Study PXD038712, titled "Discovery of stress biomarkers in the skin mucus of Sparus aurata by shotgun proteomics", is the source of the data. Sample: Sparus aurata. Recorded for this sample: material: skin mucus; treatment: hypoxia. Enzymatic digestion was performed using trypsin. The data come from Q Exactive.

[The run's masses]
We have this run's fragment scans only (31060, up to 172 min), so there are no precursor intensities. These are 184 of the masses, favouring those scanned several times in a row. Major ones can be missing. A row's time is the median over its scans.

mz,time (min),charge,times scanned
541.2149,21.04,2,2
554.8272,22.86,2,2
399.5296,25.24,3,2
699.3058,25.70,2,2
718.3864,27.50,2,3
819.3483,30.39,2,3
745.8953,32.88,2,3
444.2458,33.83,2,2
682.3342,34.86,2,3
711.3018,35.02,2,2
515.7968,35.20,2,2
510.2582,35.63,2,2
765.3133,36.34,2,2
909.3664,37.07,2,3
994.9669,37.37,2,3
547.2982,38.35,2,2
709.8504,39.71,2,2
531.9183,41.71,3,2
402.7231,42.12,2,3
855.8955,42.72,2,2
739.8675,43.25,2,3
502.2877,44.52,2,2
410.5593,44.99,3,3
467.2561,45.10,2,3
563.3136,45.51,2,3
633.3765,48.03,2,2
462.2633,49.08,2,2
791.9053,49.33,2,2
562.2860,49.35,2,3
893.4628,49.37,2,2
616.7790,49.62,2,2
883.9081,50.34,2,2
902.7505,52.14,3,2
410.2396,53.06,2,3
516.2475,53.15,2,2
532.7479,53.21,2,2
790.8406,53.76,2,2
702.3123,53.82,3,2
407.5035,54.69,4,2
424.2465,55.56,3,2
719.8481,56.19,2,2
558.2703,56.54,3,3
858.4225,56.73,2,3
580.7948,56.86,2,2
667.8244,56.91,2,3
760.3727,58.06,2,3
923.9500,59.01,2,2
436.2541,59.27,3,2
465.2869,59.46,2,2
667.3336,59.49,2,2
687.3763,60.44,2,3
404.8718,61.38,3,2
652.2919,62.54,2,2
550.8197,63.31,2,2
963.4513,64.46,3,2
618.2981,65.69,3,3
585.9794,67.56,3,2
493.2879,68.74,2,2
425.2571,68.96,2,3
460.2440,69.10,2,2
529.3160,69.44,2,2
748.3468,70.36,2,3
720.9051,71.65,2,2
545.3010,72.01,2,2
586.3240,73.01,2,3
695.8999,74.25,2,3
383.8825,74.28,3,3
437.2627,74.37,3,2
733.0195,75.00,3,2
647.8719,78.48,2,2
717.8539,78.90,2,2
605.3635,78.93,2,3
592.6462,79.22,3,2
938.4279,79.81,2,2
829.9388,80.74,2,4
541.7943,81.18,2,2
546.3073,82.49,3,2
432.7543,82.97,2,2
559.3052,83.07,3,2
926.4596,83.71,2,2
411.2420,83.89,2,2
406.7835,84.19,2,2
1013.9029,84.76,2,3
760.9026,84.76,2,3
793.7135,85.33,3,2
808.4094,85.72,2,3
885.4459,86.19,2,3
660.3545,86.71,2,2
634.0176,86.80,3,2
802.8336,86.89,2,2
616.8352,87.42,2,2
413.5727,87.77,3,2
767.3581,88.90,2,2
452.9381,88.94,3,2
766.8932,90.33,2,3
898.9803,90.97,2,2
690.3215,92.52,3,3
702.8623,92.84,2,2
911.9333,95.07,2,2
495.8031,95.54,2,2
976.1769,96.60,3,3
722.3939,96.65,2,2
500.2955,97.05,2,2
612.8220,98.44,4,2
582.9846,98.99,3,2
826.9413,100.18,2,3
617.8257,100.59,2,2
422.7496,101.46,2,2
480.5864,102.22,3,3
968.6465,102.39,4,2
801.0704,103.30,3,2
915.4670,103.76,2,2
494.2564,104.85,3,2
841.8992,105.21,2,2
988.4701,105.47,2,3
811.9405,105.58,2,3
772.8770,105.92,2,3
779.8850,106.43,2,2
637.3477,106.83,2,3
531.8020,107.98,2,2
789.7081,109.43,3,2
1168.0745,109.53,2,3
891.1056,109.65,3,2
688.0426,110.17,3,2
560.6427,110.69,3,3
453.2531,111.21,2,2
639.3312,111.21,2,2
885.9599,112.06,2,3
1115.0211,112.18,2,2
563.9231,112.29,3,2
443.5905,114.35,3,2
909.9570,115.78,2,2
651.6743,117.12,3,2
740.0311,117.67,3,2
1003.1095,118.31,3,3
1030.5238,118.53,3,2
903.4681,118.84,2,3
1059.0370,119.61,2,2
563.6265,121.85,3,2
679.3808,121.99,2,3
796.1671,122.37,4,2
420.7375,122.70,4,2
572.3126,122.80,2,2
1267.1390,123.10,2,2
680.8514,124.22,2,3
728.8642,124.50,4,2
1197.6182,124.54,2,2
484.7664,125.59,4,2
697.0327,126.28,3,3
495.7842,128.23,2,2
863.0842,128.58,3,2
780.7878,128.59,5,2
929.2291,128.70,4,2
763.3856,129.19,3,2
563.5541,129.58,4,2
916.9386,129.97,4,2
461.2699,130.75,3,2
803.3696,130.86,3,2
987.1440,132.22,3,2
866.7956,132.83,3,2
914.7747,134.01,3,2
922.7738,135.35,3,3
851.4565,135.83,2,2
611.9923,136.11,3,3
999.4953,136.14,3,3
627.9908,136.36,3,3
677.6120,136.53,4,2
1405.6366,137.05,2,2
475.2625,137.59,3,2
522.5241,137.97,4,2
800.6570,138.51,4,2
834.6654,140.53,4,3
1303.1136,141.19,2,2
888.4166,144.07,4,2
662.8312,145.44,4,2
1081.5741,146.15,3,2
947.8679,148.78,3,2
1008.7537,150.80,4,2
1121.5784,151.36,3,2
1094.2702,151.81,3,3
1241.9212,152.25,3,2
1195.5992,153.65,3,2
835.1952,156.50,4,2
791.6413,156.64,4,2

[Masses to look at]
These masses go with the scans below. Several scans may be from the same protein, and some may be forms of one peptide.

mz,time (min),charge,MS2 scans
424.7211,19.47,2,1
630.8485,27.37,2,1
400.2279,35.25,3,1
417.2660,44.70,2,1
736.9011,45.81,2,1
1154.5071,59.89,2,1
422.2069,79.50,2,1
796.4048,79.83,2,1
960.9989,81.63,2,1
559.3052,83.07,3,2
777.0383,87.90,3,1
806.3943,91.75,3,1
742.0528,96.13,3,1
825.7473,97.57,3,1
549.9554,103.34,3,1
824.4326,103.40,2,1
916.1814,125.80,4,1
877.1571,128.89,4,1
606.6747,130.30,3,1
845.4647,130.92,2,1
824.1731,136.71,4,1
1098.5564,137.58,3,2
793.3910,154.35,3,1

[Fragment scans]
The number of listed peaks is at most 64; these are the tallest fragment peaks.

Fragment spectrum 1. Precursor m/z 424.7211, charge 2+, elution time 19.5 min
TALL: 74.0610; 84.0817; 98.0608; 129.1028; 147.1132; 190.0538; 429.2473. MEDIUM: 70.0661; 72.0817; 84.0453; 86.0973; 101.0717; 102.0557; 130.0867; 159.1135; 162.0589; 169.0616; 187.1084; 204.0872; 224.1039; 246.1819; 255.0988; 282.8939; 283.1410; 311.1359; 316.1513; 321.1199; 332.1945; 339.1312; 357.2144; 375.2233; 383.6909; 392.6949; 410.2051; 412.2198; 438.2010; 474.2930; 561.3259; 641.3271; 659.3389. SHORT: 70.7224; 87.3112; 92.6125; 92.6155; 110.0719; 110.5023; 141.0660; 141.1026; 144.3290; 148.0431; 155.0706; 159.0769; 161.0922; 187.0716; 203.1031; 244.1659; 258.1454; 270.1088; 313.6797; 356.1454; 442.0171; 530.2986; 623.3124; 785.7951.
ID: EGTSVEVK
Certainty: very strong
From: AHNAK nucleoprotein (AHNAK, A0A671VWS5)
Interpreted peaks:
* 147.1132 = y1+
* 246.1819 = y2+
* 375.2233 = y3+
* 474.2930 = y4+
* 561.3259 = y5+
* 187.0716 = b2+
* 129.1028 = y1-H2O+
* 130.0867 = y1-NH3+
* 357.2144 = y3-H2O+
* 169.0616 = b2-H2O+
* 270.1088 = b3-H2O+
* 102.0557 = a1+
* 159.0769 = a2+
* 316.1513 = int SVE
* 72.0817 = imm V
* 74.0610 = imm T
* 84.0453 = imm E-H2O
* 84.0817 = imm K-NH3

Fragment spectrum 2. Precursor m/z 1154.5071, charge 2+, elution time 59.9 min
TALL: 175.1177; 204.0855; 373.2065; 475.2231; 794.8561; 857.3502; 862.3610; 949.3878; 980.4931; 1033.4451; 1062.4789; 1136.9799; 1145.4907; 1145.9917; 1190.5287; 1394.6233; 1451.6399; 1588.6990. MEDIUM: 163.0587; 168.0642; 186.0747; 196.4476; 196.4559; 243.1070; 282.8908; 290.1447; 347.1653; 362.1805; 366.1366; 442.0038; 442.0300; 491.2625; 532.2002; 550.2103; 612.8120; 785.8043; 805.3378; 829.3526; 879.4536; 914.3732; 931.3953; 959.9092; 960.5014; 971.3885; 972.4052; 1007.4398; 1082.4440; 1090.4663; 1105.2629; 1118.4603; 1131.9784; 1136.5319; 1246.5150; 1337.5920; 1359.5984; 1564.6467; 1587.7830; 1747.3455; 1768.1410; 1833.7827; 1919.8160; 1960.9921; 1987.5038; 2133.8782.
ID: GANFGGTDHGGFQISGGSGEQGDR
Certainty: very strong
From: AHNAK nucleoprotein (AHNAK, A0A671VWS5)
Interpreted peaks:
* 175.1177 = y1+
* 290.1447 = y2+
* 347.1653 = y3+
* 475.2231 = y4+
* 805.3378 = y8+
* 862.3610 = y9+
* 949.3878 = y10+
* 1062.4789 = y11+
* 1190.5287 = y12+
* 1337.5920 = y13+
* 1394.6233 = y14+
* 1451.6399 = y15+
* 1588.6990 = y16+
* 794.8561 = y16++
* 931.3953 = y19++
* 959.9092 = y20++
* 1033.4451 = y21++
* 1090.4663 = y22++
* 243.1070 = b3+
* 857.3502 = b9+
* 914.3732 = b10+
* 971.3885 = b11+
* 1118.4603 = b12+
* 1246.5150 = b13+
* 1359.5984 = b14+
* 1833.7827 = b20+
* 2133.8782 = b23+
* 972.4052 = b21-H2O++
* 829.3526 = a9+
* 1145.4907 = parent-H2O++
* 1145.9917 = parent-NH3++

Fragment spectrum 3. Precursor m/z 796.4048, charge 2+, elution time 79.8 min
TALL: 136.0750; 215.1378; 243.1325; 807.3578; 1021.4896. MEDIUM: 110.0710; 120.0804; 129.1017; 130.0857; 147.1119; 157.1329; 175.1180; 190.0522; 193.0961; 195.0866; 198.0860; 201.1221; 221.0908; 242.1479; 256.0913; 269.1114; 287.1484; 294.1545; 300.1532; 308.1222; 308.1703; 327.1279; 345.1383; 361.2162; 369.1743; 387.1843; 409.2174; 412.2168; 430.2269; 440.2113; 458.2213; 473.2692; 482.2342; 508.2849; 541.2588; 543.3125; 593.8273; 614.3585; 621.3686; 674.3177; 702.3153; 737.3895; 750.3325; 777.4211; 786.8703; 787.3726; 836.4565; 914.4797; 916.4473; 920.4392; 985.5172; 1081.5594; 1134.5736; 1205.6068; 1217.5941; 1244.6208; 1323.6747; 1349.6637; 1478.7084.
ID: IEGSAITIGHVTSGYS
Certainty: very strong
From: AHNAK nucleoprotein (AHNAK, A0A671VWS5)
Interpreted peaks:
* 269.1114 = y2+
* 750.3325 = y7+
* 807.3578 = y8+
* 920.4392 = y9+
* 1021.4896 = y10+
* 1134.5736 = y11+
* 1205.6068 = y12+
* 1349.6637 = y14+
* 1478.7084 = y15+
* 243.1325 = b2+
* 300.1532 = b3+
* 387.1843 = b4+
* 458.2213 = b5+
* 1323.6747 = b14+
* 308.1222 = y3-H2O+
* 369.1743 = b4-H2O+
* 440.2113 = b5-H2O+
* 215.1378 = a2+
* 430.2269 = a5+
* 193.0961 = int GY-CO
* 195.0866 = int GH
* 201.1221 = int VT
* 221.0908 = int GY
* 294.1545 = int GHV
* 308.1703 = int IGH
* 345.1383 = int EGSA
* 409.2174 = int TIGH
* 110.0710 = imm H
* 136.0750 = imm Y

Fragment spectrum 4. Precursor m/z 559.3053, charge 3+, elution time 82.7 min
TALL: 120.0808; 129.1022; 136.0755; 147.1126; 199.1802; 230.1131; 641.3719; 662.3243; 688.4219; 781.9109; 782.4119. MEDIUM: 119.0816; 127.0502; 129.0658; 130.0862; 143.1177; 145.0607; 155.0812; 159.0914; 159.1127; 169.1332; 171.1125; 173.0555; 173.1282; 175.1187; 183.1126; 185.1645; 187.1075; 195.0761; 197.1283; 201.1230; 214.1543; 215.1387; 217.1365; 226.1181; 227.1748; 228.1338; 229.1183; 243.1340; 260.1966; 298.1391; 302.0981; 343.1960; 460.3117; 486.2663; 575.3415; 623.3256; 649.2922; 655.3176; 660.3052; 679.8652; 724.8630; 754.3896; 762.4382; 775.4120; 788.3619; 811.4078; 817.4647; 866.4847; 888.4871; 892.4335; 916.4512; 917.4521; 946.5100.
ID: IGFLNDKVEERLDK
Certainty: strong
From: 5'-nucleotidase (NT5C3A, A0A671VMM2)
Interpreted peaks:
* 147.1126 = y1+
* 623.3256 = y10++
* 679.8652 = y11++
* 781.9109 = y13++
* 171.1125 = b2+
* 129.1022 = y1-H2O+
* 130.0862 = y1-NH3+
* 143.1177 = a2+
* 343.1960 = int DKV
* 120.0808 = imm F
* 782.4119 = y13++ isotope

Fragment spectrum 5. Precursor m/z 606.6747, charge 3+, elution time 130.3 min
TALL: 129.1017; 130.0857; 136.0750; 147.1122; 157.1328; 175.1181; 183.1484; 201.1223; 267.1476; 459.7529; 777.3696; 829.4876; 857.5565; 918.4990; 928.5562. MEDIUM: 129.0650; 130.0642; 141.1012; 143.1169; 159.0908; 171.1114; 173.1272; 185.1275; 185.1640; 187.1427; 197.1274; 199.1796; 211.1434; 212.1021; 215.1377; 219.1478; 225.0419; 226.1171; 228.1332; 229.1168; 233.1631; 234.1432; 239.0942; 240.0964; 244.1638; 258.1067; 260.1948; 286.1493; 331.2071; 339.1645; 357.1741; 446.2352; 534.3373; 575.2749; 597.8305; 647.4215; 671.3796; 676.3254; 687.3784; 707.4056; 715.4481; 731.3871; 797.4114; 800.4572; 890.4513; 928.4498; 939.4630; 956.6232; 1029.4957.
ID: KLFVGGLNVLTTEDGVR
Certainty: very strong
From: RRM domain-containing protein (A0A671Y6Y4)
Interpreted peaks:
* 175.1181 = y1+
* 331.2071 = y3+
* 446.2352 = y4+
* 575.2749 = y5+
* 676.3254 = y6+
* 777.3696 = y7+
* 890.4513 = y8+
* 715.4481 = b7+
* 829.4876 = b8+
* 928.5562 = b9+
* 228.1332 = int GGL

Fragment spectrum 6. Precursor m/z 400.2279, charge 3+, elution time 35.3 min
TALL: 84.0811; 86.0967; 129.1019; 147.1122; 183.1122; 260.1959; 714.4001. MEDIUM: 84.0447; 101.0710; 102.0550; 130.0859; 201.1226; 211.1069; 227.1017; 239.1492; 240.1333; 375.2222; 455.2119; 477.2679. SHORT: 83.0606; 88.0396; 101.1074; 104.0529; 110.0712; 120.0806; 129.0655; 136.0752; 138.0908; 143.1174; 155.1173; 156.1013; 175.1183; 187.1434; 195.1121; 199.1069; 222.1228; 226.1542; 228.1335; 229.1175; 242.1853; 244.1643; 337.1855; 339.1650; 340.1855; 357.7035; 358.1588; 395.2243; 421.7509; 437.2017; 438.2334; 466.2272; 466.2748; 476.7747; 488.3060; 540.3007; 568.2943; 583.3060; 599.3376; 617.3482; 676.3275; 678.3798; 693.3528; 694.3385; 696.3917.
ID: EVQKPELDIK
Certainty: very strong
From: AHNAK nucleoprotein (AHNAK, A0A671VWS5)
Interpreted peaks:
* 147.1122 = y1+
* 260.1959 = y2+
* 375.2222 = y3+
* 488.3060 = y4+
* 617.3482 = y5+
* 714.4001 = y6+
* 357.7035 = y6++
* 421.7509 = y7++
* 229.1175 = b2+
* 129.1019 = y1-H2O+
* 130.0859 = y1-NH3+
* 242.1853 = y2-H2O+
* 599.3376 = y5-H2O+
* 696.3917 = y6-H2O+
* 476.7747 = y8-H2O++
* 477.2679 = y8-NH3++
* 211.1069 = b2-H2O+
* 339.1650 = b3-H2O+
* 693.3528 = b6-H2O+
* 694.3385 = b6-NH3+
* 102.0550 = a1+
* 201.1226 = a2+
* 340.1855 = int PEL
* 358.1588 = int ELD
* 455.2119 = int PELD
* 568.2943 = int PELDI
* 84.0447 = imm E-H2O
* 84.0811 = imm K-NH3
* 86.0967 = imm L/I
* 88.0396 = imm D
* 101.0710 = imm Q
* 101.1074 = imm K

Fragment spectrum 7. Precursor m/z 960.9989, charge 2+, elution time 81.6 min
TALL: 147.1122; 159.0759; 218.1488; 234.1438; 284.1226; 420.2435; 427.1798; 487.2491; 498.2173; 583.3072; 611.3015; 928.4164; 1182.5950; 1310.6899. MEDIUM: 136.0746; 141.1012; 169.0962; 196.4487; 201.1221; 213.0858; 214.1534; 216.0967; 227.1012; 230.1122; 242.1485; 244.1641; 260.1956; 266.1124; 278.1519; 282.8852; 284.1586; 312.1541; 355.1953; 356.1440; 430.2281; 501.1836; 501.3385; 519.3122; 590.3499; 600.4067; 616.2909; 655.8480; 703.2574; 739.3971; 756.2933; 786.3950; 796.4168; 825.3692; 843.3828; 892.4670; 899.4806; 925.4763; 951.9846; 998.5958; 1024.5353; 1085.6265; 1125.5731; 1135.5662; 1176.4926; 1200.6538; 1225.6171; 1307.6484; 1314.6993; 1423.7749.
ID: APDVDIKGPEIGIEGPDAK
Certainty: very strong
From: AHNAK nucleoprotein (AHNAK, A0A671VWS5)
Interpreted peaks:
* 147.1122 = y1+
* 218.1488 = y2+
* 430.2281 = y4+
* 487.2491 = y5+
* 616.2909 = y6+
* 786.3950 = y8+
* 899.4806 = y9+
* 1125.5731 = y11+
* 1182.5950 = y12+
* 1310.6899 = y13+
* 655.8480 = y13++
* 1423.7749 = y14+
* 925.4763 = y18++
* 169.0962 = b2+
* 284.1226 = b3+
* 498.2173 = b5+
* 611.3015 = b6+
* 739.3971 = b7+
* 796.4168 = b8+
* 201.1221 = y2-NH3+
* 266.1124 = b3-H2O+
* 141.1012 = a2+
* 583.3072 = a6+
* 951.9846 = parent-H2O++
* 213.0858 = int PD
* 227.1012 = int PE
* 312.1541 = int PDV
* 427.1798 = int PDVD

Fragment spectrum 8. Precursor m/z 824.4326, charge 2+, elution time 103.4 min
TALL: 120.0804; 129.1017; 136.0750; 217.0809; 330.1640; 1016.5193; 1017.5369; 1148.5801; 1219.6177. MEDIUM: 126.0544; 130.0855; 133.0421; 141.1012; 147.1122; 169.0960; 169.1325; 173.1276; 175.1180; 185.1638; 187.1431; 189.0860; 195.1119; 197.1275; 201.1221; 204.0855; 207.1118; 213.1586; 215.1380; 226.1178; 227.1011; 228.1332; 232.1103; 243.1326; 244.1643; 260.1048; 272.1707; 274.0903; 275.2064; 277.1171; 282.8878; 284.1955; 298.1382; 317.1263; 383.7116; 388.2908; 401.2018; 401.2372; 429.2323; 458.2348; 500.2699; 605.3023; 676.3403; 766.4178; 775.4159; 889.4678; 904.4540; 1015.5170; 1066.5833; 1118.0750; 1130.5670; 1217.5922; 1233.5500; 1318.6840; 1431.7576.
ID: SELVAMLEEEELKK
Certainty: very strong
From: ADP-ribosylation factor-like protein 1 (ARL1, A0A671YNU4)
Interpreted peaks:
* 147.1122 = y1+
* 275.2064 = y2+
* 388.2908 = y3+
* 775.4159 = y6+
* 904.4540 = y7+
* 1017.5369 = y8+
* 1148.5801 = y9+
* 1219.6177 = y10+
* 1318.6840 = y11+
* 1431.7576 = y12+
* 217.0809 = b2+
* 330.1640 = b3+
* 429.2323 = b4+
* 500.2699 = b5+
* 129.1017 = y1-H2O+
* 130.0855 = y1-NH3+
* 1130.5670 = y9-H2O+
* 189.0860 = a2+
* 401.2372 = a4+
* 185.1638 = int LV-CO
* 213.1586 = int LV
* 243.1326 = int EL
* 284.1955 = int LVA
Probably mixed in: ITITSNPEIAFPGER, 2+, precursor 822.93. Ions: y1+ 175.1180, b2+ 215.1380, y4+ 458.2348, y5+ 605.3023, y6+ 676.3403, y9+ 1015.5170

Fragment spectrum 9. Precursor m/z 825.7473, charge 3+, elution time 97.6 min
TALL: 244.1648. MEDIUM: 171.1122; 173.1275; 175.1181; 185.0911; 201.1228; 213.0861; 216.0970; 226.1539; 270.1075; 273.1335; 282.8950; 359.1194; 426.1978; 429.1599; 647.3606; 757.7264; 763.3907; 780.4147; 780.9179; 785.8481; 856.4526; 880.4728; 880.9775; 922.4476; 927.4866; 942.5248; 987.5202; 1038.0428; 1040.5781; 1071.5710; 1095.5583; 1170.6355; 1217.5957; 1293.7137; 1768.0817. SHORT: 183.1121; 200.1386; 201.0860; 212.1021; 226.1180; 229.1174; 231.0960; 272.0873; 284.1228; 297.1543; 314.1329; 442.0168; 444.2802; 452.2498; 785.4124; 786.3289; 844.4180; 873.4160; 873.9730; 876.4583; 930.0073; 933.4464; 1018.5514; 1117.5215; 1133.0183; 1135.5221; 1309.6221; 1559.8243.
ID: MGPDTDVSLSSSKVEGDLNVTVPK
Certainty: strong
From: AHNAK nucleoprotein (AHNAK, A0A671VWS5)
Interpreted peaks:
* 244.1648 = y2+
* 444.2802 = y4+
* 942.5248 = y9+
* 1071.5710 = y10+
* 1170.6355 = y11+
* 1559.8243 = y15+
* 780.4147 = y15++
* 880.4728 = y17++
* 930.0073 = y18++
* 987.5202 = y19++
* 1038.0428 = y20++
* 1095.5583 = y21++
* 226.1539 = y2-H2O+
* 270.1075 = int GPD
* 314.1329 = int PDT
* 429.1599 = int PDTD
* 780.9179 = y15++ isotope
* 880.9775 = y17++ isotope

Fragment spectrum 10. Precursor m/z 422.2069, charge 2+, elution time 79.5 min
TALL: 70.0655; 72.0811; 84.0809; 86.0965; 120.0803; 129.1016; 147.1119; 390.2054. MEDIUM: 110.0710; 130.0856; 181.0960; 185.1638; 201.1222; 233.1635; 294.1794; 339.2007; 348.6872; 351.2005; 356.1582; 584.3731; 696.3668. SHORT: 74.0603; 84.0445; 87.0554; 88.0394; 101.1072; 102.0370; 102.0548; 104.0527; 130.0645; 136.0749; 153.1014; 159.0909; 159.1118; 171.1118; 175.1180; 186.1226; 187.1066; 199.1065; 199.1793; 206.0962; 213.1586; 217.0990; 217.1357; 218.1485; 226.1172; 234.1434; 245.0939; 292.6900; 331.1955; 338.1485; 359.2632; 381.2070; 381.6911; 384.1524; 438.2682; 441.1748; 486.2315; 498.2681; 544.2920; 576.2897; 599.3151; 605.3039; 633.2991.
ID: M(ox)PTFGFK
Certainty: very strong
From: AHNAK nucleoprotein (AHNAK, A0A671VWS5)
Interpreted peaks:
* 147.1119 = y1+
* 294.1794 = y2+
* 351.2005 = y3+
* 498.2681 = y4+
* 599.3151 = y5+
* 696.3668 = y6+
* 348.6872 = y6++
* 245.0939 = b2+
* 129.1016 = y1-H2O+
* 130.0856 = y1-NH3+
* 181.0960 = b2-CH4SO+
* 486.2315 = b5-CH4SO+
* 633.2991 = b6-CH4SO+
* 217.0990 = a2+
* 390.2054 = parent-CH4SO++
* 70.0655 = imm P
* 74.0603 = imm T
* 84.0809 = imm K-NH3
* 101.1072 = imm K
* 104.0527 = imm M
* 120.0803 = imm F

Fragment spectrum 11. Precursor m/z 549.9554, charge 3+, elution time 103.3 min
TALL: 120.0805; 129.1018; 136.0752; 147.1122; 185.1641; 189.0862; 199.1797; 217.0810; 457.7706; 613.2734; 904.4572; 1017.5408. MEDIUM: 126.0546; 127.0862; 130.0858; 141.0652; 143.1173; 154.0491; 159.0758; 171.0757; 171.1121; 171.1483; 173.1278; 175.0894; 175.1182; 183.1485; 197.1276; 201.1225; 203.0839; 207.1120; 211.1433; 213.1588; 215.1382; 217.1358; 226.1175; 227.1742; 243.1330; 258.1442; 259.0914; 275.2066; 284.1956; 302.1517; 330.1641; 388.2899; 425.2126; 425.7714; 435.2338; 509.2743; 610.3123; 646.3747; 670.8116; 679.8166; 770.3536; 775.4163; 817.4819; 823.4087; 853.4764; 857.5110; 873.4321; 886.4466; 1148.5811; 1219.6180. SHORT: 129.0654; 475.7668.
The same neutral mass as scan 8, at another charge and at about the same time. Recurring here: scan 8's y1+, y2+, y3+, y6+, y7+, y8+, y9+ and y10+.
ID: SELVAMLEEEELKK
Certainty: very strong
From: ADP-ribosylation factor-like protein 1 (ARL1, A0A671YNU4)
Interpreted peaks:
* 147.1122 = y1+
* 275.2066 = y2+
* 388.2899 = y3+
* 646.3747 = y5+
* 775.4163 = y6+
* 904.4572 = y7+
* 1017.5408 = y8+
* 509.2743 = y8++
* 1148.5811 = y9+
* 1219.6180 = y10+
* 610.3123 = y10++
* 217.0810 = b2+
* 330.1641 = b3+
* 873.4321 = b8+
* 129.1018 = y1-H2O+
* 130.0858 = y1-NH3+
* 886.4466 = y7-H2O+
* 189.0862 = a2+
* 284.1956 = int LVA
* 302.1517 = int VAM

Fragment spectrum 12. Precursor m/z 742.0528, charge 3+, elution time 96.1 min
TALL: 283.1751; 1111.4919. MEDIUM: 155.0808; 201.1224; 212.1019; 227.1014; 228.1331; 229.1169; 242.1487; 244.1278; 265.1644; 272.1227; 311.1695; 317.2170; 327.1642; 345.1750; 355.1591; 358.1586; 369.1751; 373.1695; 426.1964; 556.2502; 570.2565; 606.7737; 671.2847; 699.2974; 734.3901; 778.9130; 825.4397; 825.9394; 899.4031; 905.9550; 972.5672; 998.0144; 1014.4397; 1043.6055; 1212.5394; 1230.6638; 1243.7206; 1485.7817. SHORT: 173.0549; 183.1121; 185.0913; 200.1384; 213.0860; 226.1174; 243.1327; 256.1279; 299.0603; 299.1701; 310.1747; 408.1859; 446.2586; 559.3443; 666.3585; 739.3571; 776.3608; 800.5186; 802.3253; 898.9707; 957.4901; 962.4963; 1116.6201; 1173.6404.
ID: GPGVDIEAPGTGGGGSDLKIEGLK
Certainty: very strong
From: AHNAK nucleoprotein (AHNAK, A0A671VWS5)
Interpreted peaks:
* 317.2170 = y3+
* 446.2586 = y4+
* 559.3443 = y5+
* 800.5186 = y7+
* 1116.6201 = y11+
* 1173.6404 = y12+
* 1230.6638 = y13+
* 666.3585 = y14++
* 1485.7817 = y16+
* 778.9130 = y17++
* 957.4901 = y20++
* 155.0808 = b2+
* 212.1019 = b3+
* 311.1695 = b4+
* 426.1964 = b5+
* 739.3571 = b8+
* 734.3901 = y16-H2O++
* 998.0144 = y21-H2O++
* 408.1859 = b5-H2O+
* 283.1751 = a4+
* 226.1174 = int APG
* 256.1279 = int PGT
* 272.1227 = int GVD
* 327.1642 = int APGT
* 355.1591 = int EAPG
* 358.1586 = int DIE
* 369.1751 = int PGVD
* 373.1695 = int GSDL

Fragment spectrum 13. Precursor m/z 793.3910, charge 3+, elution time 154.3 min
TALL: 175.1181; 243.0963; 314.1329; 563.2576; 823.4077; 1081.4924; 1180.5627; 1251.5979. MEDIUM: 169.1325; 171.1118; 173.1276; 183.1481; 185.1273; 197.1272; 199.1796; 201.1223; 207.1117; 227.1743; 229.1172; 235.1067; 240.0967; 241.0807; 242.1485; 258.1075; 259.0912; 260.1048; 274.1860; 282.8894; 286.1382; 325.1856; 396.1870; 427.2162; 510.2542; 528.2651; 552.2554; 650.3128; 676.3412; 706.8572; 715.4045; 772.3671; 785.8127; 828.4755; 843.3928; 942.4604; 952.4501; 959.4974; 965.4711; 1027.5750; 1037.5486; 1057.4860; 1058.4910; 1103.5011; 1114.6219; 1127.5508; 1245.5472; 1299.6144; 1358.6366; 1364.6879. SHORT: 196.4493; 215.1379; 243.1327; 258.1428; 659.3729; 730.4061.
ID: (ac)-AEALTTQEQLAVEEFLC(cam)EVR
Certainty: very strong
From: Tyrosine-protein phosphatase non-receptor type 9 (ptpn9b, A0A671U323)
Interpreted peaks:
* 175.1181 = y1+
* 274.1860 = y2+
* 563.2576 = y4+
* 676.3412 = y5+
* 823.4077 = y6+
* 952.4501 = y7+
* 1081.4924 = y8+
* 1180.5627 = y9+
* 1251.5979 = y10+
* 1364.6879 = y11+
* 243.0963 = b2+
* 314.1329 = b3+
* 427.2162 = b4+
* 528.2651 = b5+
* 1127.5508 = b10+
* 510.2542 = b5-H2O+
* 286.1382 = a3+
* 171.1118 = int AV
* 185.1273 = int AL
* 197.1272 = int LT-H2O
* 201.1223 = int VE-CO
* 215.1379 = int LT
* 229.1172 = int VE
* 240.0967 = int QE-H2O
* 241.0807 = int EE-H2O
* 242.1485 = int QL
* 258.1075 = int QE
* 259.0912 = int EE

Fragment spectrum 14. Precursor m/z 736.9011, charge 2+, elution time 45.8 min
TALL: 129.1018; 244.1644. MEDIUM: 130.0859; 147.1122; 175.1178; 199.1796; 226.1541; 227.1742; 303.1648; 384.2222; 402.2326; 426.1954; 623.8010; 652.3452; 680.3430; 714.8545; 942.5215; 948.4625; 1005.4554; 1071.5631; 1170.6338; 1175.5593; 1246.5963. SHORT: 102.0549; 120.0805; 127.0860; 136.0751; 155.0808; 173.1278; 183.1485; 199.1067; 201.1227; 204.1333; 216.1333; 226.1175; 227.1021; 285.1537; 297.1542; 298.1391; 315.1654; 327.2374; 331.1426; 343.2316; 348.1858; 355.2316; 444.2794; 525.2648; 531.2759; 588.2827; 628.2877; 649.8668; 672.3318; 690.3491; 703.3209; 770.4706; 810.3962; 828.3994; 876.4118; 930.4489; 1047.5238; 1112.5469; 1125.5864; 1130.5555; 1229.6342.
Compared with scan 9, this peptide measures about 1002.43 Da lighter. Recurring here: that scan's y2+, y4+, y9+, y10+ and y11+.
ID: SSKVEGDLNVTVPK
Certainty: very strong
From: AHNAK nucleoprotein (AHNAK, A0A671VWS5)
Interpreted peaks:
* 147.1122 = y1+
* 244.1644 = y2+
* 343.2316 = y3+
* 444.2794 = y4+
* 770.4706 = y7+
* 942.5215 = y9+
* 1071.5631 = y10+
* 1170.6338 = y11+
* 649.8668 = y12++
* 303.1648 = b3+
* 402.2326 = b4+
* 531.2759 = b5+
* 703.3209 = b7+
* 930.4489 = b9+
* 1130.5555 = b11+
* 1229.6342 = b12+
* 129.1018 = y1-H2O+
* 130.0859 = y1-NH3+
* 226.1541 = y2-H2O+
* 285.1537 = b3-H2O+
* 384.2222 = b4-H2O+
* 1112.5469 = b11-H2O+
* 297.1542 = int NVT-H2O
* 315.1654 = int NVT
* 102.0549 = imm E

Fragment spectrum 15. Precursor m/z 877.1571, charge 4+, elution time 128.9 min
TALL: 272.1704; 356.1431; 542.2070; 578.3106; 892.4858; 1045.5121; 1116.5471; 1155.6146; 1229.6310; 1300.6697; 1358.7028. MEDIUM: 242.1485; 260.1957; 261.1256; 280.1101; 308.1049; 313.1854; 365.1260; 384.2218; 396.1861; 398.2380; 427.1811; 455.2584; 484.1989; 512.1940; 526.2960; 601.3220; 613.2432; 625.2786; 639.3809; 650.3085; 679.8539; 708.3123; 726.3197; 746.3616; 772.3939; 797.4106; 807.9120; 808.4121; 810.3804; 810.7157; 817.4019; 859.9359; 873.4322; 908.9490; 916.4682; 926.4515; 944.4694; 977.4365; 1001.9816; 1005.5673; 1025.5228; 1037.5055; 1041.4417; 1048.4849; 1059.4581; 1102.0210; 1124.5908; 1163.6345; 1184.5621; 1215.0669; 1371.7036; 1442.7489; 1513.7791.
ID: C(cam)FGFITYSTPEEADAAMAANPHVVEGHDVELK
Certainty: very strong
From: RRM domain-containing protein (A0A671Y6Y4)
Interpreted peaks:
* 260.1957 = y2+
* 797.4106 = y7+
* 926.4515 = y8+
* 1025.5228 = y9+
* 1124.5908 = y10+
* 1358.7028 = y12+
* 679.8539 = y12++
* 772.3939 = y14++
* 807.9120 = y15++
* 873.4322 = y16++
* 908.9490 = y17++
* 944.4694 = y18++
* 1001.9816 = y19++
* 1037.5055 = y20++
* 1102.0210 = y21++
* 1215.0669 = y23++
* 810.3804 = y23+++
* 308.1049 = b2+
* 365.1260 = b3+
* 512.1940 = b4+
* 625.2786 = b5+
* 726.3197 = b6+
* 708.3123 = b6-H2O+
* 1059.4581 = b9-H2O+
* 280.1101 = a2+
* 484.1989 = a4+
* 356.1431 = int PEE
* 427.1811 = int PEEA
* 542.2070 = int PEEAD
* 613.2432 = int PEEADA
* 808.4121 = y15++ isotope
* 810.7157 = y23+++ isotope
Probably mixed in: LQAAAALAEVANGIEGEK, 2+, precursor 877.96. Ions: b2+ 242.1485, b3+ 313.1854, b4+ 384.2218, b5+ 455.2584, b6+ 526.2960, b7+ 639.3809, y7+ 746.3616, y8+ 817.4019, y9+ 916.4682, y10+ 1045.5121, y11+ 1116.5471, y12+ 1229.6310, y13+ 1300.6697, y14+ 1371.7036, y15+ 1442.7489, y16+ 1513.7791

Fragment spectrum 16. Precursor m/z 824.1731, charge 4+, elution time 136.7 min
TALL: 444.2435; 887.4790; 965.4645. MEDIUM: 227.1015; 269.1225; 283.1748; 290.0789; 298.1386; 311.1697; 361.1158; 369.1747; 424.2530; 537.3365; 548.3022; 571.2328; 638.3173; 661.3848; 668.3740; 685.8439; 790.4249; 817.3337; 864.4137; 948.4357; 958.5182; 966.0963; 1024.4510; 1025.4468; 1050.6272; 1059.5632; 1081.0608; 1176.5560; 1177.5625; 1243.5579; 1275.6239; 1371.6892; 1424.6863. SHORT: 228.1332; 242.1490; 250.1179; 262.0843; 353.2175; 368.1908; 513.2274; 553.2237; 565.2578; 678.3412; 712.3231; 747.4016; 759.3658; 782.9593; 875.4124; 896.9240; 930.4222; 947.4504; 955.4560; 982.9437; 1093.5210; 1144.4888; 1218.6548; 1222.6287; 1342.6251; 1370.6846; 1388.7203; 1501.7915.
ID: GPNVNTEGPVPNVILPEAASDYTAPEINSSIK
Certainty: very strong
From: AHNAK nucleoprotein (AHNAK, A0A671VWS5)
Interpreted peaks:
* 548.3022 = y5+
* 661.3848 = y6+
* 790.4249 = y7+
* 887.4790 = y8+
* 444.2435 = y8++
* 958.5182 = y9+
* 1059.5632 = y10+
* 1222.6287 = y11+
* 1424.6863 = y13+
* 896.9240 = y17++
* 269.1225 = b3+
* 368.1908 = b4+
* 712.3231 = b7+
* 965.4645 = b10+
* 1176.5560 = b12+
* 1275.6239 = b13+
* 1388.7203 = b14+
* 1501.7915 = b15+
* 947.4504 = b10-H2O+
* 948.4357 = b10-NH3+
* 1370.6846 = b14-H2O+
* 1371.6892 = b14-NH3+
* 227.1015 = int PE
* 228.1332 = int IN
* 298.1386 = int PEA
* 311.1697 = int PNV
* 369.1747 = int PEAA
* 424.2530 = int PNVI
* 537.3365 = int PNVIL
* 571.2328 = int PEAASD
* 1177.5625 = b12+ isotope

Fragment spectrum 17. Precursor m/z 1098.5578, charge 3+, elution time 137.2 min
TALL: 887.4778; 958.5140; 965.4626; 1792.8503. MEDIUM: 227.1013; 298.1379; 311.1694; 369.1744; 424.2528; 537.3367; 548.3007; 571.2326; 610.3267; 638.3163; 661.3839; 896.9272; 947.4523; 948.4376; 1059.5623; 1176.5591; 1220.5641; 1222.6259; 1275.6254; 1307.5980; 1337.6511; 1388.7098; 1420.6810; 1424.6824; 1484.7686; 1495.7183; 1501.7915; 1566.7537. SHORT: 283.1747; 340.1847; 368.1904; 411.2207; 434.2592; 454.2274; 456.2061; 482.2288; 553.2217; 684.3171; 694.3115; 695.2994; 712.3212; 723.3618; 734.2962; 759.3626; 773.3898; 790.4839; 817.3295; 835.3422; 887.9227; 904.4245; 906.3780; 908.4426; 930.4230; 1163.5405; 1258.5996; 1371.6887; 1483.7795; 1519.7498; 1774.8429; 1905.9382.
The same neutral mass as scan 16, at another charge and at about the same time. Shared peaks include scan 16's y5+, y6+, y8+, y9+, y10+, y11+, y13+ and y17++.
ID: GPNVNTEGPVPNVILPEAASDYTAPEINSSIK
Certainty: very strong
From: AHNAK nucleoprotein (AHNAK, A0A671VWS5)
Interpreted peaks:
* 434.2592 = y4+
* 548.3007 = y5+
* 661.3839 = y6+
* 887.4778 = y8+
* 958.5140 = y9+
* 1059.5623 = y10+
* 1222.6259 = y11+
* 1337.6511 = y12+
* 1424.6824 = y13+
* 1495.7183 = y14+
* 1566.7537 = y15+
* 1792.8503 = y17+
* 896.9272 = y17++
* 1905.9382 = y18+
* 368.1904 = b4+
* 482.2288 = b5+
* 712.3212 = b7+
* 965.4626 = b10+
* 1176.5591 = b12+
* 1275.6254 = b13+
* 1388.7098 = b14+
* 1501.7915 = b15+
* 1774.8429 = y17-H2O+
* 887.9227 = y17-H2O++
* 694.3115 = b7-H2O+
* 695.2994 = b7-NH3+
* 947.4523 = b10-H2O+
* 948.4376 = b10-NH3+
* 1258.5996 = b13-NH3+
* 1371.6887 = b14-NH3+
* 1483.7795 = b15-H2O+
* 1484.7686 = b15-NH3+
* 227.1013 = int PE
* 298.1379 = int PEA
* 311.1694 = int PNV
* 340.1847 = int LPE
* 369.1744 = int PEAA
* 411.2207 = int LPEA
* 424.2528 = int PNVI
* 454.2274 = int PEIN
* 456.2061 = int PEAAS
* 537.3367 = int PNVIL
* 571.2326 = int PEAASD

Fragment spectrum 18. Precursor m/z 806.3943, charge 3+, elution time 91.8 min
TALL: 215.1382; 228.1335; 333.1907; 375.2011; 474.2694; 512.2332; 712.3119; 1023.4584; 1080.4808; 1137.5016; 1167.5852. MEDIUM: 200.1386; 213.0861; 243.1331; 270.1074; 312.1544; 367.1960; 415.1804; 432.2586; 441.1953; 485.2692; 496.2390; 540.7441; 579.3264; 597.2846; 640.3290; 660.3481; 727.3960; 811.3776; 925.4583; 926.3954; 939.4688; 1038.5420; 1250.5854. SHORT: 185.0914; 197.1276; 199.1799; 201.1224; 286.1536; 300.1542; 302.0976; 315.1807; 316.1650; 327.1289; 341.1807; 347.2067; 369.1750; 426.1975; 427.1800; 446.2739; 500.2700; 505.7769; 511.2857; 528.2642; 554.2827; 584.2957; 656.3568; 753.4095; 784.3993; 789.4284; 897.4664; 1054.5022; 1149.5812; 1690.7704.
ID: IEGDIKAPDVEIGGPDVDTEGYK
Certainty: very strong
From: AHNAK nucleoprotein (AHNAK, A0A671VWS5)
Interpreted peaks:
* 367.1960 = y3+
* 496.2390 = y4+
* 597.2846 = y5+
* 712.3119 = y6+
* 811.3776 = y7+
* 1023.4584 = y9+
* 512.2332 = y9++
* 1080.4808 = y10+
* 540.7441 = y10++
* 1137.5016 = y11+
* 1250.5854 = y12+
* 1690.7704 = y16+
* 243.1331 = b2+
* 300.1542 = b3+
* 415.1804 = b4+
* 528.2642 = b5+
* 656.3568 = b6+
* 727.3960 = b7+
* 939.4688 = b9+
* 1038.5420 = b10+
* 1167.5852 = b11+
* 584.2957 = b11++
* 1054.5022 = b21++
* 1149.5812 = b11-H2O+
* 660.3481 = b13-H2O++
* 215.1382 = a2+
* 500.2700 = a5+
* 185.0914 = int PD-CO
* 200.1386 = int KA
* 213.0861 = int PD
* 228.1335 = int IGG
* 270.1074 = int GPD
* 302.0976 = int EGD
* 312.1544 = int PDV
* 327.1289 = int GGPD
* 369.1750 = int GPDV
* 427.1800 = int PDVD
* 441.1953 = int PDVE
* 554.2827 = int PDVEI

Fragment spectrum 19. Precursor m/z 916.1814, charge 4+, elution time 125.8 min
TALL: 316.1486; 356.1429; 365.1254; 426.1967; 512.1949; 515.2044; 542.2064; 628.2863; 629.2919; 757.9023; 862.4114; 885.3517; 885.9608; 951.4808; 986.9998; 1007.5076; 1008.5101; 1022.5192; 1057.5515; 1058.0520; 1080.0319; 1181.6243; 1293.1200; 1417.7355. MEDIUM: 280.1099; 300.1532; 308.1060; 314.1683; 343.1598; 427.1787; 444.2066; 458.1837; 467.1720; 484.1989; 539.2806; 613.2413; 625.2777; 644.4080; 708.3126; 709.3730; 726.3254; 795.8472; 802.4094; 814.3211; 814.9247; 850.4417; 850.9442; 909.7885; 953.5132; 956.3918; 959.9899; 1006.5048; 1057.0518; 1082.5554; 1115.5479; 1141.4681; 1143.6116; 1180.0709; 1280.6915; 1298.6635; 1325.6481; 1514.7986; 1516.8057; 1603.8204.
Compared with scan 15, this peptide measures about 156.10 Da heavier. Recurring here: scan 15's b2+, b3+, b4+, b5+ and b6+. Shifted by that mass: that scan's y7+ to 953.5132 (y8+ here), y8+ to 1082.5554 (y9+ here), y9+ to 1181.6243 (y10+ here), y10+ to 1280.6915 (y11+ here), y12+ to 1514.7986 (y13+ here).
ID: C(cam)FGFITYSTPEEADAAMAANPHVVEGHDVELKR
Certainty: very strong
From: RRM domain-containing protein (A0A671Y6Y4)
Interpreted peaks:
* 644.4080 = y5+
* 953.5132 = y8+
* 1082.5554 = y9+
* 1181.6243 = y10+
* 1280.6915 = y11+
* 1417.7355 = y12+
* 709.3730 = y12++
* 1514.7986 = y13+
* 757.9023 = y13++
* 814.9247 = y14++
* 850.4417 = y15++
* 885.9608 = y16++
* 951.4808 = y17++
* 986.9998 = y18++
* 1022.5192 = y19++
* 1080.0319 = y20++
* 1115.5479 = y21++
* 1180.0709 = y22++
* 1293.1200 = y24++
* 862.4114 = y24+++
* 308.1060 = b2+
* 365.1254 = b3+
* 512.1949 = b4+
* 625.2777 = b5+
* 726.3254 = b6+
* 708.3126 = b6-H2O+
* 280.1099 = a2+
* 484.1989 = a4+
* 356.1429 = int PEE
* 427.1787 = int PEEA
* 542.2064 = int PEEAD
* 613.2413 = int PEEADA
* 850.9442 = y15++ isotope

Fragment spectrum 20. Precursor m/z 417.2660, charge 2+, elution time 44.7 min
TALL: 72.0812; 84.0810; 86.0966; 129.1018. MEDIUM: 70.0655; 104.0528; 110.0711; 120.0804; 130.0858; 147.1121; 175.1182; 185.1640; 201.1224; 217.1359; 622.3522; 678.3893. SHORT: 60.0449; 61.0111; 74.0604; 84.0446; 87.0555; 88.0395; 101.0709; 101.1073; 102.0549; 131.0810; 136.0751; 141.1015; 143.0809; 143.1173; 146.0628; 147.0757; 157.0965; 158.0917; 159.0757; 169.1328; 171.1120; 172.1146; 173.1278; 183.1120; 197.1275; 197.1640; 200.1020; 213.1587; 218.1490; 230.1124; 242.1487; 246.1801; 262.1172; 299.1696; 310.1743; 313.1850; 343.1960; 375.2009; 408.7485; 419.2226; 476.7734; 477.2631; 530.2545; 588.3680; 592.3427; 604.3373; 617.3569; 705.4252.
ID: KLFNLAK
Certainty: strong
From: 40S ribosomal protein S6 (RPS6, A0A671WV63)
Interpreted peaks:
* 147.1121 = y1+
* 218.1490 = y2+
* 592.3427 = y5+
* 705.4252 = y6+
* 129.1018 = y1-H2O+
* 130.0858 = y1-NH3+
* 201.1224 = y2-NH3+
* 101.1073 = a1+
* 408.7485 = parent-NH3++
* 299.1696 = int NLA
* 375.2009 = int LFN
* 84.0810 = imm K-NH3
* 86.0966 = imm L/I
* 87.0555 = imm N
* 120.0804 = imm F

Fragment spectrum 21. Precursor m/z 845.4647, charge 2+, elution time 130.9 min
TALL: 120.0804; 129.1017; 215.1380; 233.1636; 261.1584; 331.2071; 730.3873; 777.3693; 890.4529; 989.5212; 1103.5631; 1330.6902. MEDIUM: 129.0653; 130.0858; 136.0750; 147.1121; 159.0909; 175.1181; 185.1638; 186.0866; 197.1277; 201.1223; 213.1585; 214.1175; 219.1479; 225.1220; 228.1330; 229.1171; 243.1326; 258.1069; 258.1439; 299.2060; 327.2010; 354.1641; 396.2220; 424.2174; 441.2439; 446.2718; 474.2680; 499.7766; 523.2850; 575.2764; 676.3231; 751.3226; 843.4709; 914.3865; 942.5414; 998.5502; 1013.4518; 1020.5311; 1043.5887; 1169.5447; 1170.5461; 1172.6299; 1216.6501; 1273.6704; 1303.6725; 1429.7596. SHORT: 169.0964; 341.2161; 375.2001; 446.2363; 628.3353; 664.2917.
Relative to scan 5, this peptide measures about 128.09 Da lighter. Shared peaks include scan 5's y1+, y3+, y4+, y5+, y6+, y7+ and y8+.
ID: LFVGGLNVLTTEDGVR
Certainty: very strong
From: RRM domain-containing protein (A0A671Y6Y4)
Interpreted peaks:
* 175.1181 = y1+
* 331.2071 = y3+
* 446.2363 = y4+
* 575.2764 = y5+
* 676.3231 = y6+
* 777.3693 = y7+
* 890.4529 = y8+
* 989.5212 = y9+
* 1103.5631 = y10+
* 1216.6501 = y11+
* 1273.6704 = y12+
* 1330.6902 = y13+
* 1429.7596 = y14+
* 261.1584 = b2+
* 474.2680 = b5+
* 628.3353 = y12-H2O++
* 233.1636 = a2+
* 446.2718 = a5+
* 185.1638 = int VL-CO
* 197.1277 = int LT-H2O
* 213.1585 = int VL
* 214.1175 = int NV
* 215.1380 = int LT
* 228.1330 = int LN
* 327.2010 = int LNV
* 120.0804 = imm F
Probably mixed in: ELEFGVVYSC(cam)LEDK, 2+, precursor 844.40. Ions: y1+ 147.1121, b2+ 243.1326, y5+ 664.2917, y6+ 751.3226, y7+ 914.3865, y8+ 1013.4518, y10+ 1169.5447

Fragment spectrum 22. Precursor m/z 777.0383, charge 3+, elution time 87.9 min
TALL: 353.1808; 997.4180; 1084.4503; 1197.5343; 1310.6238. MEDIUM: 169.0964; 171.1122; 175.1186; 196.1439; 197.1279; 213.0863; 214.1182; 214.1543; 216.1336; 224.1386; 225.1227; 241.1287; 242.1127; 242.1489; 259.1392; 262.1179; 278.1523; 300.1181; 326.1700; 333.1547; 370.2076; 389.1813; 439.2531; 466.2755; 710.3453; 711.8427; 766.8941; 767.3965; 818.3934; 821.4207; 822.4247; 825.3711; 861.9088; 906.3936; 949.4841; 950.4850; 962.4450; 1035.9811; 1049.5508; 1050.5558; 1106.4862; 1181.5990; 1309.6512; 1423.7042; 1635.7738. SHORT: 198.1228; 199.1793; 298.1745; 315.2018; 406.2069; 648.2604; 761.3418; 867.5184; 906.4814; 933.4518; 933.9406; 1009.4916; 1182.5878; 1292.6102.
ID: TR(cit)FGGSSPDIILSGDDEDYKR
Certainty: strong
From: AHNAK nucleoprotein (AHNAK, A0A671VWS5)
Interpreted peaks:
* 175.1186 = y1+
* 466.2755 = y3+
* 710.3453 = y5+
* 825.3711 = y6+
* 997.4180 = y8+
* 1084.4503 = y9+
* 1197.5343 = y10+
* 1310.6238 = y11+
* 1423.7042 = y12+
* 1635.7738 = y14+
* 818.3934 = y14++
* 861.9088 = y15++
* 933.9406 = y17++
* 962.4450 = y18++
* 1035.9811 = y19++
* 259.1392 = b2+
* 406.2069 = b3+
* 906.3936 = b9+
* 1292.6102 = y11-H2O+
* 241.1287 = b2-H2O+
* 242.1127 = b2-NH3+
* 389.1813 = b3-NH3+
* 213.0863 = int PD
* 262.1179 = int FGG
* 300.1181 = int SPD
* 326.1700 = int PDI
* 439.2531 = int PDII

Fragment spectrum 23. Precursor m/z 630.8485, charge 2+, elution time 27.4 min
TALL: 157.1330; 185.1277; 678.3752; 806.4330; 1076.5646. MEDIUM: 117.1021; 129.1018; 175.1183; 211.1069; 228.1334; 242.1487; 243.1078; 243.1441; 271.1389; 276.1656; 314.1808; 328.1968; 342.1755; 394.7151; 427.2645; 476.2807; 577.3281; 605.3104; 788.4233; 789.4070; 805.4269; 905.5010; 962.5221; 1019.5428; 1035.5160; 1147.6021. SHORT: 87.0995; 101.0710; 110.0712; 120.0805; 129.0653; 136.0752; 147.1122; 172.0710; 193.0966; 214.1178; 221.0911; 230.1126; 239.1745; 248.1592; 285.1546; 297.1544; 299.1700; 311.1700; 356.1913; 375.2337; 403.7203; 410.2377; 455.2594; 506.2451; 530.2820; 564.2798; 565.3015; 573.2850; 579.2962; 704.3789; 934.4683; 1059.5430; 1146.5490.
ID: LAGGGVQTTTVTR
Certainty: very strong
From: AHNAK nucleoprotein (AHNAK, A0A671VWS5)
Interpreted peaks:
* 175.1183 = y1+
* 276.1656 = y2+
* 375.2337 = y3+
* 476.2807 = y4+
* 577.3281 = y5+
* 678.3752 = y6+
* 806.4330 = y7+
* 403.7203 = y7++
* 905.5010 = y8+
* 962.5221 = y9+
* 1019.5428 = y10+
* 1076.5646 = y11+
* 1147.6021 = y12+
* 185.1277 = b2+
* 242.1487 = b3+
* 299.1700 = b4+
* 356.1913 = b5+
* 455.2594 = b6+
* 788.4233 = y7-H2O+
* 789.4070 = y7-NH3+
* 394.7151 = y7-H2O++
* 1059.5430 = y11-NH3+
* 565.3015 = b7-H2O+
* 157.1330 = a2+
* 328.1968 = a5+
* 427.2645 = a6+
* 129.0653 = int AG
* 172.0710 = int GGG
* 214.1178 = int GGV
* 228.1334 = int VQ
* 230.1126 = int QT
* 243.1078 = int AGGG
* 271.1389 = int GGGV
* 285.1546 = int GVQ
* 342.1755 = int GGVQ
* 101.0710 = imm Q

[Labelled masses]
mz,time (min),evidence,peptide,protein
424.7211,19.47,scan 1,EGTSVEVK,AHNAK
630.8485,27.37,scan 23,LAGGGVQTTTVTR,AHNAK
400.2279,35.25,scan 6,EVQKPELDIK,AHNAK
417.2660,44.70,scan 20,KLFNLAK,RPS6
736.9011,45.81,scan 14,SSKVEGDLNVTVPK,AHNAK
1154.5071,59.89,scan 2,GANFGGTDHGGFQISGGSGEQGDR,AHNAK
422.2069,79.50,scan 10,M(ox)PTFGFK,AHNAK
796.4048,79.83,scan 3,IEGSAITIGHVTSGYS,AHNAK
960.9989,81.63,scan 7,APDVDIKGPEIGIEGPDAK,AHNAK
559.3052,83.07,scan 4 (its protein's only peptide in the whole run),IGFLNDKVEERLDK,NT5C3A (rests on one peptide)
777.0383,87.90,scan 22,TR(cit)FGGSSPDIILSGDDEDYKR,AHNAK
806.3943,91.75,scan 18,IEGDIKAPDVEIGGPDVDTEGYK,AHNAK
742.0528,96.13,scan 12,GPGVDIEAPGTGGGGSDLKIEGLK,AHNAK
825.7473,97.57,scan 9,MGPDTDVSLSSSKVEGDLNVTVPK,AHNAK
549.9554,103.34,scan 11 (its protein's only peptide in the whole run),SELVAMLEEEELKK,ARL1 (rests on one peptide)
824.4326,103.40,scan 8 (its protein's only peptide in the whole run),SELVAMLEEEELKK,ARL1 (rests on one peptide)
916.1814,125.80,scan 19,C(cam)FGFITYSTPEEADAAMAANPHVVEGHDVELKR,RRM domain-containing protein (A0A671Y6Y4)
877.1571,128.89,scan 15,C(cam)FGFITYSTPEEADAAMAANPHVVEGHDVELK,RRM domain-containing protein (A0A671Y6Y4)
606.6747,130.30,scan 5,KLFVGGLNVLTTEDGVR,RRM domain-containing protein (A0A671Y6Y4)
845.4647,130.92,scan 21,LFVGGLNVLTTEDGVR,RRM domain-containing protein (A0A671Y6Y4)
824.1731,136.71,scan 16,GPNVNTEGPVPNVILPEAASDYTAPEINSSIK,AHNAK
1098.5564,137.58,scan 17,GPNVNTEGPVPNVILPEAASDYTAPEINSSIK,AHNAK
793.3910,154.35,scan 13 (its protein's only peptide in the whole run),(ac)-AEALTTQEQLAVEEFLC(cam)EVR,ptpn9b (rests on one peptide)

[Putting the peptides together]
- Scans 1, 2, 3, 6, 7, 9, 10, 12, 14, 16, 17, 18, 22 and 23: 13 peptides of AHNAK nucleoprotein (AHNAK, A0A671VWS5). These scans cover residues 49-69, 185-197, 211-234, 333-348, 422-429, 437-446, 454-485, 504-527, 574-597, 731-753, 763-769 and 791-809 of its 6582 residues.
- Scans 5, 15, 19 and 21: 4 peptides of RRM domain-containing protein (A0A671Y6Y4). These scans cover residues 7-23 and 48-80 of its 244 residues.